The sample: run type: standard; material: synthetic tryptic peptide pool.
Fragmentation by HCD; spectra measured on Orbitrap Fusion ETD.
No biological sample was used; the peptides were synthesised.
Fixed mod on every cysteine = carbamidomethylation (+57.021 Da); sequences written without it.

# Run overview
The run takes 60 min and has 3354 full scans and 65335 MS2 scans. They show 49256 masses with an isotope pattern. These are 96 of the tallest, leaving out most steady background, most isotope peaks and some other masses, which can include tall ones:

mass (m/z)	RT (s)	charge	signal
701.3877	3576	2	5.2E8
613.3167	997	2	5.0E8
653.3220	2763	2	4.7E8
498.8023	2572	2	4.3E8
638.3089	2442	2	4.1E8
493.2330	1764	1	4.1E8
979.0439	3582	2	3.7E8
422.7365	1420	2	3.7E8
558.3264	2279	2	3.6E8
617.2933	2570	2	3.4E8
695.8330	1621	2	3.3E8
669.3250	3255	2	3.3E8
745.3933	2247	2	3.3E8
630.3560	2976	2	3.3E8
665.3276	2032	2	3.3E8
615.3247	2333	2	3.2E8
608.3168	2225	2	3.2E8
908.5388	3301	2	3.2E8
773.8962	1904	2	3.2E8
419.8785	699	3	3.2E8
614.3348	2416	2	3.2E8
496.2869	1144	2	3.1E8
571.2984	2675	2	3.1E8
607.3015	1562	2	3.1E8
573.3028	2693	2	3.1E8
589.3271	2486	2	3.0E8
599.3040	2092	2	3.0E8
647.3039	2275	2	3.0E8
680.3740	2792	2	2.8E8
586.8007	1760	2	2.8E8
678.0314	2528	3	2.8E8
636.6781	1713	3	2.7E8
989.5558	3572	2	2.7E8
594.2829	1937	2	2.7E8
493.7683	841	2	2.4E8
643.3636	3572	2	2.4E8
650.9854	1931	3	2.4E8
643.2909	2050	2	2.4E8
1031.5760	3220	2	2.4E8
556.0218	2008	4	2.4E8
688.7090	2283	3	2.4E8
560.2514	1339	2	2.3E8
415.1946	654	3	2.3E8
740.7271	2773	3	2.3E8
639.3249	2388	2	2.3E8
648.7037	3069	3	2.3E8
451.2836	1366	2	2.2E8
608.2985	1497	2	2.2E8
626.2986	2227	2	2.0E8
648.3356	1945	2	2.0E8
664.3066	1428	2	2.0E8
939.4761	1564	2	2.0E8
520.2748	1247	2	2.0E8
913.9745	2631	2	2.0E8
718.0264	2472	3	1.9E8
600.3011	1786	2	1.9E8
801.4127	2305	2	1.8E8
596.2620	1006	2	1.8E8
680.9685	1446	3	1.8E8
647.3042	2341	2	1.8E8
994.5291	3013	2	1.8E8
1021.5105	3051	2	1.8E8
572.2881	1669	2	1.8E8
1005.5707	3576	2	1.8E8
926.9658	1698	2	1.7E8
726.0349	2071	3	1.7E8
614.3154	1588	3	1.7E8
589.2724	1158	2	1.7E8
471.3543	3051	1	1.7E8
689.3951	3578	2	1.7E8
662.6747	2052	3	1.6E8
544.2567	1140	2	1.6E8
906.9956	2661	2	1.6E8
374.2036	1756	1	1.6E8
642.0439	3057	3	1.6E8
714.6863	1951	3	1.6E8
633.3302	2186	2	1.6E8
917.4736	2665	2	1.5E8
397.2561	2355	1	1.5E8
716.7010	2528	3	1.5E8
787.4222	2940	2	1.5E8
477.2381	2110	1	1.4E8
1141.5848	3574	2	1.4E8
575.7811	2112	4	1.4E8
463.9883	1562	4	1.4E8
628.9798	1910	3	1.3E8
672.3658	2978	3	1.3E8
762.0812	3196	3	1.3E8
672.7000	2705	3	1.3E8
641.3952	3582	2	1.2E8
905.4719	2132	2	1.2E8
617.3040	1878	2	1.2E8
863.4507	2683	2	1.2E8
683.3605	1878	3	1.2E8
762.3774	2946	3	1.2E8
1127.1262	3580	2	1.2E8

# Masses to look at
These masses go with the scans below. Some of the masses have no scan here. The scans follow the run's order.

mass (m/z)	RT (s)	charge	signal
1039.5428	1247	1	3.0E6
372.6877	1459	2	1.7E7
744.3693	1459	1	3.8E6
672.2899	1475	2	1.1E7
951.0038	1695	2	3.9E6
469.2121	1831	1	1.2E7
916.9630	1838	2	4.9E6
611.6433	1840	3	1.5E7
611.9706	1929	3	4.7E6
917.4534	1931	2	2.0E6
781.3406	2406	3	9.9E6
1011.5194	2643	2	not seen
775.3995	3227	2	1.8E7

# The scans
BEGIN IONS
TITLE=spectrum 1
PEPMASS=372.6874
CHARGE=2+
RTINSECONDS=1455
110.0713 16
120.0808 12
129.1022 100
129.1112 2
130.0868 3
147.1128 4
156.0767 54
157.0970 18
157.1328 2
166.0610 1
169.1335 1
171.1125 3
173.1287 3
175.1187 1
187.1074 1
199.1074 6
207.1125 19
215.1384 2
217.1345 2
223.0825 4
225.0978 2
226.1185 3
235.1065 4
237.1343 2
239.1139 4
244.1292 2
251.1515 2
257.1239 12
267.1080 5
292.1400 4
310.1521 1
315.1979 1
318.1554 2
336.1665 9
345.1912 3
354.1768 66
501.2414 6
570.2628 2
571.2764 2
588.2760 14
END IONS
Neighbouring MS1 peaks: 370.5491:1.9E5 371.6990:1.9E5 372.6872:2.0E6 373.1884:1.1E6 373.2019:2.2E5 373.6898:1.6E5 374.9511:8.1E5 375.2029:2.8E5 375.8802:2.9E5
Marked peaks: y1 = 156.08, y2 = 257.12, y3 = 354.18, y4 = 501.24, y5 = 588.28, b2 = 157.10, b3 = 244.13, y2-H2O = 239.11, y3-H2O = 336.17, y5-H2O = 570.26, b3-H2O = 226.12, a2 = 129.10, int(PT-CO) = 171.11, int(VS) = 187.11, int(PT) = 199.11, int(SF-CO) = 207.11, int(SF) = 235.11, imm(H) = 110.07, imm(F) = 120.08
Top hit: GVSFPTH
Probability correct: 99%
Alternatives: none

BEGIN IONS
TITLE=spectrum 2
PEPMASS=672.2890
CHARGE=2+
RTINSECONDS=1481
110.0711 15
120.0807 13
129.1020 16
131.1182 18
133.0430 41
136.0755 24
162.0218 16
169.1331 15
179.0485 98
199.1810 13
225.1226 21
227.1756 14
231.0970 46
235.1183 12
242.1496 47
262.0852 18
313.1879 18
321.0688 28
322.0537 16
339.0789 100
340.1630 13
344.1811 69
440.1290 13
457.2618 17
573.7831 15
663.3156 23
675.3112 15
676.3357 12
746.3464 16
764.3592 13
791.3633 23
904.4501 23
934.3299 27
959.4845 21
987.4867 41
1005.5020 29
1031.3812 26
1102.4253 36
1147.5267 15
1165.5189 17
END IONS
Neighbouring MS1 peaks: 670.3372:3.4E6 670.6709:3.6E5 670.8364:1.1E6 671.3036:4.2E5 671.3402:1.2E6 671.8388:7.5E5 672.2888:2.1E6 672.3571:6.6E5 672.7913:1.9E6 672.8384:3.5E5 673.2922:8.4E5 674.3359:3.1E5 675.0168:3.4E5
Marked peaks: y1 = 179.05, y2 = 339.08, y3 = 440.13, y7 = 934.33, y8 = 1031.38, y9 = 1102.43, b2 = 242.15, b3 = 313.19, b6 = 676.34, b7 = 791.36, b8 = 904.45, b9 = 1005.50, b10 = 1165.52, y2-H2O = 321.07, b2-NH3 = 225.12, b9-H2O = 987.49, b10-H2O = 1147.53, int(PH) = 235.12, int(TC) = 262.09, imm(H) = 110.07, imm(C(cam)) = 133.04
Top hit: IQAPHEDLTCC
Probability correct: 99%
Alternatives: none

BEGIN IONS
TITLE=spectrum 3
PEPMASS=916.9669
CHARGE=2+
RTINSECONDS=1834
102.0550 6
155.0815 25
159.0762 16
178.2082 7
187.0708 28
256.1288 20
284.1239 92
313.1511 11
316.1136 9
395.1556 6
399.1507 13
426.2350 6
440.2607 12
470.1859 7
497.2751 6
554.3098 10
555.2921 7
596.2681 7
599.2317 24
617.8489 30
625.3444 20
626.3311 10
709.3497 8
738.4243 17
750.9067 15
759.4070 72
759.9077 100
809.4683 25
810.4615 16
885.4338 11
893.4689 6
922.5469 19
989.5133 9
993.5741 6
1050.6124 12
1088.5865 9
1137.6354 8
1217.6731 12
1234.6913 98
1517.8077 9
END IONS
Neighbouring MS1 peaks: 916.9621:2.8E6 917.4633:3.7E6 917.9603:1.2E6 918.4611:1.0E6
Marked peaks: y4 = 440.26, y5 = 554.31, y6 = 625.34, y7 = 738.42, y8 = 809.47, y9 = 922.55, y10 = 993.57, y11 = 1050.61, y12 = 1137.64, y13 = 1234.69, y13(2+) = 617.85, y16 = 1517.81, y16(2+) = 759.41, b2 = 187.07, b3 = 316.11, b5 = 470.19, b6 = 599.23, y13-NH3 = 1217.67, b4-H2O = 395.16, a2 = 159.08, int(PG) = 155.08, int(EPG) = 284.12, int(PSGA) = 313.15, int(PSGAL) = 426.24, int(PSGALA) = 497.28, imm(E) = 102.06, y16(2+) 13C = 759.91, y8 13C = 810.46
Top hit: DAEPGEPSGALALANGHVK
Probability correct: 90%
Alternatives: none

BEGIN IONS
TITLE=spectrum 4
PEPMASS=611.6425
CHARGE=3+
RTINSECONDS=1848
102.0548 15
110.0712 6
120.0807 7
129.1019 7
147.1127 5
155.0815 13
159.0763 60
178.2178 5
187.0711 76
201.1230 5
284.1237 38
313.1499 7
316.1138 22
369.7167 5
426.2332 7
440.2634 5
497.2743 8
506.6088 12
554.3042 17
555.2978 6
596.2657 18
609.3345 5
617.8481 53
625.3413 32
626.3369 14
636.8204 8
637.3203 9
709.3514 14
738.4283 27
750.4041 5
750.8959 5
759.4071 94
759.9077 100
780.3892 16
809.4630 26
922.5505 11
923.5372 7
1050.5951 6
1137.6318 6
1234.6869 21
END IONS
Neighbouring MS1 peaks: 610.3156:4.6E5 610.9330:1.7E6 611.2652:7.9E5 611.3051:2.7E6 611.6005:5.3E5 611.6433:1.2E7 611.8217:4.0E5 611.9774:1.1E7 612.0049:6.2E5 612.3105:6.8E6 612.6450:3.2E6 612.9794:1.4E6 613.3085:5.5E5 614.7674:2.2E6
Same neutral mass as scan 3, in a different charge state and at about the same time. The peaks in common include that scan's y7, y8, y9, y11, y12, y13, y13(2+) and y16(2+).
Marked peaks: y1 = 147.11, y4 = 440.26, y5 = 554.30, y6 = 625.34, y7 = 738.43, y7(2+) = 369.72, y8 = 809.46, y9 = 922.55, y11 = 1050.60, y12 = 1137.63, y13 = 1234.69, y13(2+) = 617.85, y16(2+) = 759.41, y16(3+) = 506.61, b2 = 187.07, b3 = 316.11, y1-H2O = 129.10, y13-NH3(2+) = 609.33, y16-H2O(2+) = 750.40, y16-NH3(2+) = 750.90, a2 = 159.08, int(PG) = 155.08, int(EPG) = 284.12, int(PSGA) = 313.15, int(PSGAL) = 426.23, int(PSGALA) = 497.27, imm(E) = 102.05, imm(H) = 110.07, y5 13C = 555.30, y6 13C = 626.34, y16(2+) 13C = 759.91
Top hit: DAEPGEPSGALALANGHVK
Probability correct: 99%
Alternatives: none

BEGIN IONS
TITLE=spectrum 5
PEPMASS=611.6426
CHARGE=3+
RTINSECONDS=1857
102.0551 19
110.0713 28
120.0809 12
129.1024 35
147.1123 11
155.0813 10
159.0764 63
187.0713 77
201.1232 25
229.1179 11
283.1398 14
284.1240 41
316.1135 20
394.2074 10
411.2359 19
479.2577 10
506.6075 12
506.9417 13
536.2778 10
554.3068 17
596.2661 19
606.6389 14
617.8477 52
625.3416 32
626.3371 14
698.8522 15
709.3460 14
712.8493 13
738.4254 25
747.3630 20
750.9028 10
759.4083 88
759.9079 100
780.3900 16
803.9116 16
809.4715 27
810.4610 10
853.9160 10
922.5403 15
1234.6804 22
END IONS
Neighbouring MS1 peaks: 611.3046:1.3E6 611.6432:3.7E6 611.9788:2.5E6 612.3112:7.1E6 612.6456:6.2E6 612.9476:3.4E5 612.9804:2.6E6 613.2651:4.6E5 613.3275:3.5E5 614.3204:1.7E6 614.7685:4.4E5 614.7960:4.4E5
The same precursor as scan 4 and at about the same time. Recurring here: that scan's y6, y7, y8, y9, y13, y13(2+), y16(2+) and y16(3+).
Marked peaks: y1 = 147.11, y5 = 554.31, y6 = 625.34, y7 = 738.43, y8 = 809.47, y9 = 922.54, y13 = 1234.68, y13(2+) = 617.85, y16(2+) = 759.41, y16(3+) = 506.61, b2 = 187.07, b3 = 316.11, y1-H2O = 129.10, y16-NH3(2+) = 750.90, a2 = 159.08, int(PG) = 155.08, int(EPG) = 284.12, imm(E) = 102.06, imm(H) = 110.07, y16(3+) 13C = 506.94, y6 13C = 626.34, y16(2+) 13C = 759.91, y8 13C = 810.46
Top hit: DAEPGEPSGALALANGHVK
Probability correct: 99%
Alternatives: none

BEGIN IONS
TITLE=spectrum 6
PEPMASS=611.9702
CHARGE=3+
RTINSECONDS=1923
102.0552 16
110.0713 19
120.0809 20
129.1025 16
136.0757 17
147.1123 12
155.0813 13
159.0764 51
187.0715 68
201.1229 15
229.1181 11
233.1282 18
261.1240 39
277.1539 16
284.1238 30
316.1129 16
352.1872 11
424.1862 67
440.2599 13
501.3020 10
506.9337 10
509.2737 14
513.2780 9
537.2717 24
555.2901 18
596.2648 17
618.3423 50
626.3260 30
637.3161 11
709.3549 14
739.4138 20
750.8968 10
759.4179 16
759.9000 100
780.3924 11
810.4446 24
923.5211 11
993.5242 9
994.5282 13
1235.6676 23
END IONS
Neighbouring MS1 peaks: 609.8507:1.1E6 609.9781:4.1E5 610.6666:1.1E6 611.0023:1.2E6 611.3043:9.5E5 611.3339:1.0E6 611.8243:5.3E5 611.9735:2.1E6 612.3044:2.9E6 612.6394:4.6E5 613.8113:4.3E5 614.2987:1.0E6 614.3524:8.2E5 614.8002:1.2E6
Compared with scan 3, the neutral mass is about 0.97 Da heavier. Recurring here: scan 3's b2, b3 and y4. Moved by the same mass: that scan's y5 to 555.29, y6 to 626.33, y8 to 810.44, y9 to 923.52, y13 to 1235.67.
Marked peaks: y1 = 147.11, y4 = 440.26, y5 = 555.29, y6 = 626.33, y7 = 739.41, y8 = 810.44, y9 = 923.52, y13 = 1235.67, y13(2+) = 618.34, y16(2+) = 759.90, y16(3+) = 506.93, b2 = 187.07, b3 = 316.11, y1-H2O = 129.10, y16-H2O(2+) = 750.90, a2 = 159.08, int(PG) = 155.08, int(EPG) = 284.12, imm(E) = 102.06, imm(H) = 110.07
Top hit: DAEPGEPSGALALAN(+0.98)GHVK
Probability correct: 98%
Alternatives: none

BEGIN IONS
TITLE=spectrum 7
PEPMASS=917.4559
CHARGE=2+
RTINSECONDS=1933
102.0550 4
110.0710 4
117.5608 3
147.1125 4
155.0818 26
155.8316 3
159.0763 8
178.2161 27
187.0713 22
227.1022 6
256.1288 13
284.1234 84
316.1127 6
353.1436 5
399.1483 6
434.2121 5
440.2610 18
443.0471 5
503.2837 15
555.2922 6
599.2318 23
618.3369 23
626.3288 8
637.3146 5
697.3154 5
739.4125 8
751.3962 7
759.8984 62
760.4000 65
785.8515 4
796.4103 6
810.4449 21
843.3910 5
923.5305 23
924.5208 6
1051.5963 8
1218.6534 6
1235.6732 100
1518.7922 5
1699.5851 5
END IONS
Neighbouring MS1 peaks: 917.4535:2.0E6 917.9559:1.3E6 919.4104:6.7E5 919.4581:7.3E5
Same neutral mass as scan 6, at another charge and at about the same time. The peaks in common include that scan's y5, y6, y7, y8, y9, y13, y13(2+) and y16(2+).
Marked peaks: y1 = 147.11, y4 = 440.26, y5 = 555.29, y6 = 626.33, y7 = 739.41, y8 = 810.44, y9 = 923.53, y11 = 1051.60, y13 = 1235.67, y13(2+) = 618.34, y16 = 1518.79, y16(2+) = 759.90, b2 = 187.07, b3 = 316.11, b6 = 599.23, y13-NH3 = 1218.65, b17-H2O(2+) = 785.85, a2 = 159.08, int(PG) = 155.08, int(EP) = 227.10, int(EPG) = 284.12, imm(E) = 102.06, imm(H) = 110.07, y16(2+) 13C = 760.40, y9 13C = 924.52
Top hit: DAEPGEPSGALALAN(+0.98)GHVK
Probability correct: 99%
Alternatives: none

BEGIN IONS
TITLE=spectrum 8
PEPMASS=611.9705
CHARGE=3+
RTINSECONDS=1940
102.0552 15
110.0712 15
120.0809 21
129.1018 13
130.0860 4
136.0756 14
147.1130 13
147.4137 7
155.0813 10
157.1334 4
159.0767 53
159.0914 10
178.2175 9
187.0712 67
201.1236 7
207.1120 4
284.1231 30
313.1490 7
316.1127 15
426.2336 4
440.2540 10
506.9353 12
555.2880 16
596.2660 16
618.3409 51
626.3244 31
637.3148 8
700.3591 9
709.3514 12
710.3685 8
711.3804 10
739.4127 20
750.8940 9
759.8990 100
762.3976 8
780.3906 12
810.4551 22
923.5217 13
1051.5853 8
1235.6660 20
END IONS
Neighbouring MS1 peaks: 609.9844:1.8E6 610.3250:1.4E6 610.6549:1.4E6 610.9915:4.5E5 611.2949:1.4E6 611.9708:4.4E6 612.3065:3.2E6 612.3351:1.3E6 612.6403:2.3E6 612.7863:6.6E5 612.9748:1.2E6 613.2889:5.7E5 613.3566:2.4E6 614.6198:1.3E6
The same precursor as scan 6 and at about the same time. Shared peaks include scan 6's y6, y7, y8, y9, y13, y13(2+), y16(2+) and y16(3+).
Marked peaks: y1 = 147.11, y4 = 440.25, y5 = 555.29, y6 = 626.32, y7 = 739.41, y8 = 810.46, y9 = 923.52, y11 = 1051.59, y13 = 1235.67, y13(2+) = 618.34, y15(2+) = 711.38, y16(2+) = 759.90, y16(3+) = 506.94, b2 = 187.07, b3 = 316.11, y1-H2O = 129.10, y1-NH3 = 130.09, y16-H2O(2+) = 750.89, a2 = 159.08, int(PG) = 155.08, int(EPG) = 284.12, int(PSGA) = 313.15, int(PSGAL) = 426.23, imm(E) = 102.06, imm(H) = 110.07
Top hit: DAEPGEPSGALALAN(+0.98)GHVK
Probability correct: 98%
Alternatives: none

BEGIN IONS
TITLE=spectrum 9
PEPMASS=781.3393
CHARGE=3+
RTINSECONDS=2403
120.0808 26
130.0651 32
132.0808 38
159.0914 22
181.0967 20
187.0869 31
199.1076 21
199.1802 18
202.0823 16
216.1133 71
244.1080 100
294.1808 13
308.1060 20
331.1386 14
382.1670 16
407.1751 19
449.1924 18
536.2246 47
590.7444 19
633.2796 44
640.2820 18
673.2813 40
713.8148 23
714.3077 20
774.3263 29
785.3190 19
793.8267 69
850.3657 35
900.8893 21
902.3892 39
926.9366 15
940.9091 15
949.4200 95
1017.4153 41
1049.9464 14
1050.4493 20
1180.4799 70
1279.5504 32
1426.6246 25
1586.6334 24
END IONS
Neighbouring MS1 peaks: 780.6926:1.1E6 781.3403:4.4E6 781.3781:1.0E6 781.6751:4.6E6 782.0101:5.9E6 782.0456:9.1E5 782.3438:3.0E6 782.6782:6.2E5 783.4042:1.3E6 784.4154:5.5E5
Marked peaks: y3 = 449.19, y4 = 536.22, y5 = 673.28, y6 = 774.33, y7 = 902.39, y8 = 1017.42, y9 = 1180.48, y9(2+) = 590.74, y10 = 1279.55, y10(2+) = 640.28, y11 = 1426.62, y11(2+) = 713.81, y12 = 1586.63, y12(2+) = 793.83, y13(2+) = 850.37, y14(2+) = 900.89, y15(2+) = 949.42, y17(2+) = 1049.95, b2 = 244.11, b3 = 331.14, y12-NH3(2+) = 785.32, y15-NH3(2+) = 940.91, a2 = 216.11, int(PT-H2O) = 181.10, int(PT) = 199.11, int(SN) = 202.08, int(CF) = 308.11, int(CFV) = 407.18, imm(F) = 120.08, imm(W) = 159.09, y11(2+) 13C = 714.31, y17(2+) 13C = 1050.45
Top hit: GWSNPTICFVYDQTHSNCR
Probability correct: 99%
Alternatives: none

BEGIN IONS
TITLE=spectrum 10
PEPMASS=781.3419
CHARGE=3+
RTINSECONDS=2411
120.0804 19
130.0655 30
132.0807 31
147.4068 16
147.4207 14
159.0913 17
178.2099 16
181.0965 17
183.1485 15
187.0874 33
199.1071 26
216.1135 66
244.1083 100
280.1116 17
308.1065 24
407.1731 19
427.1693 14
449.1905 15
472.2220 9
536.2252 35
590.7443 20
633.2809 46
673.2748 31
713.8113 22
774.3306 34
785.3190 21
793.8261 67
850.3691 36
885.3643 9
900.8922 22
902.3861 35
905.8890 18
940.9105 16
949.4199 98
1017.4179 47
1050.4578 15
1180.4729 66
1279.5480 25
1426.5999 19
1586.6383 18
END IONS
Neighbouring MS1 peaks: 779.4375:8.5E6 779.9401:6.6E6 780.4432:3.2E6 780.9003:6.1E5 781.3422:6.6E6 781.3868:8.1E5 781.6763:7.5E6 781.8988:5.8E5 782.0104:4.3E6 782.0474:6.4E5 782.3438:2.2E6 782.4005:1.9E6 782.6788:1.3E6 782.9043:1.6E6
The same precursor as scan 9 and at about the same time. Recurring here: scan 9's y10, y11, y11(2+), y12, y12(2+), y13(2+), y14(2+) and y15(2+).
Marked peaks: y3 = 449.19, y4 = 536.23, y5 = 673.27, y6 = 774.33, y7 = 902.39, y8 = 1017.42, y9 = 1180.47, y9(2+) = 590.74, y10 = 1279.55, y11 = 1426.60, y11(2+) = 713.81, y12 = 1586.64, y12(2+) = 793.83, y13(2+) = 850.37, y14(2+) = 900.89, y15(2+) = 949.42, b2 = 244.11, y7-NH3 = 885.36, y12-NH3(2+) = 785.32, y15-NH3(2+) = 940.91, b4-H2O = 427.17, a2 = 216.11, int(PT-H2O) = 181.10, int(PT) = 199.11, int(CF-CO) = 280.11, int(CF) = 308.11, int(CFV) = 407.17, int(PTIC) = 472.22, imm(F) = 120.08, imm(W) = 159.09
Top hit: GWSNPTICFVYDQTHSNCR
Probability correct: 99%
Alternatives: none

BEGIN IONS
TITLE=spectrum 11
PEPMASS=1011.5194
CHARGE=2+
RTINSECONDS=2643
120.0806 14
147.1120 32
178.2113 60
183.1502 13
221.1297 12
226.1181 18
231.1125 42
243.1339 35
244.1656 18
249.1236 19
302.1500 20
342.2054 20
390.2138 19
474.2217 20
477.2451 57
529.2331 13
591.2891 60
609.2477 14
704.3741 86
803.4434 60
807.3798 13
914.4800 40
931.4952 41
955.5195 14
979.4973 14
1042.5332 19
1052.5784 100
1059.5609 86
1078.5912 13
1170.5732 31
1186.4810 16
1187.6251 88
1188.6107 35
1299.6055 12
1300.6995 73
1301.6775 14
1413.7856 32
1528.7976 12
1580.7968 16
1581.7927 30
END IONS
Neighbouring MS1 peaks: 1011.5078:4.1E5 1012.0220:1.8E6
Marked peaks: y1 = 147.11, y3 = 390.21, y4 = 477.25, y5 = 591.29, y6 = 704.37, y7 = 803.44, y8 = 931.50, y9 = 1059.56, y10 = 1187.63, y11 = 1300.70, y12 = 1413.79, y13 = 1528.80, b2 = 249.12, b6 = 609.25, y8-NH3 = 914.48, y9-NH3 = 1042.53, b2-H2O = 231.11, b3-H2O = 302.15, a2 = 221.13, int(DLL) = 342.21, imm(F) = 120.08, y10 13C = 1188.61
Top hit: FTASSDLLQQQVLNSGWK
Probability correct: 99%
Alternatives: none

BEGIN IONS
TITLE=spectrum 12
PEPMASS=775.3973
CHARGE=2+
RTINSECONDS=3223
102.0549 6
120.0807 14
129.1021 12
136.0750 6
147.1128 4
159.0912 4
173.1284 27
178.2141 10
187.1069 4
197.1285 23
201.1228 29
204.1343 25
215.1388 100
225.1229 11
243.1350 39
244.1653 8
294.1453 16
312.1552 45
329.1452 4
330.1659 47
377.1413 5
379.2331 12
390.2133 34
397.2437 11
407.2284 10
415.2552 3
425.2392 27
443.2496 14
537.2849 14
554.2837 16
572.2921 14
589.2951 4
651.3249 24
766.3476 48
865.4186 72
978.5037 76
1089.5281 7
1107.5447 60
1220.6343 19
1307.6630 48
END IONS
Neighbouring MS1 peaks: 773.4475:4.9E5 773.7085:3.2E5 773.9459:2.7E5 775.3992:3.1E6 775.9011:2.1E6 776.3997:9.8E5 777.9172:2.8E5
Marked peaks: y1 = 147.11, y2 = 204.13, y3 = 390.21, y4 = 537.28, y5 = 651.32, y6 = 766.35, y7 = 865.42, y8 = 978.50, y9 = 1107.54, y10 = 1220.63, y11 = 1307.66, b2 = 243.14, b3 = 330.17, b4 = 443.25, b5 = 572.29, y1-H2O = 129.10, y2-NH3 = 187.11, y9-H2O = 1089.53, b2-H2O = 225.12, b3-H2O = 312.16, b4-H2O = 425.24, a1 = 102.05, a2 = 215.14, a4 = 415.26, int(IS-CO) = 173.13, int(IS) = 201.12, int(VDN) = 329.15, int(DNF) = 377.14, imm(F) = 120.08, imm(W) = 159.09
Top hit: EISLEIVDNFWGK
Probability correct: 99%
Alternatives: none

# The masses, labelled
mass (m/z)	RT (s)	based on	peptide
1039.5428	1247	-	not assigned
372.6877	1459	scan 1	GVSFPTH
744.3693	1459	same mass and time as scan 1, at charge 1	GVSFPTH
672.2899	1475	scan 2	IQAPHEDLTCC
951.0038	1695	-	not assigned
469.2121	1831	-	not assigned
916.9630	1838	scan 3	DAEPGEPSGALALANGHVK
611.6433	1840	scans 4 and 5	DAEPGEPSGALALANGHVK
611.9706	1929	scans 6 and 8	DAEPGEPSGALALAN(+0.98)GHVK
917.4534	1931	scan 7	DAEPGEPSGALALAN(+0.98)GHVK
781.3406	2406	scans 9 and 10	GWSNPTICFVYDQTHSNCR
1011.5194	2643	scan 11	FTASSDLLQQQVLNSGWK
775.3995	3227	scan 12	EISLEIVDNFWGK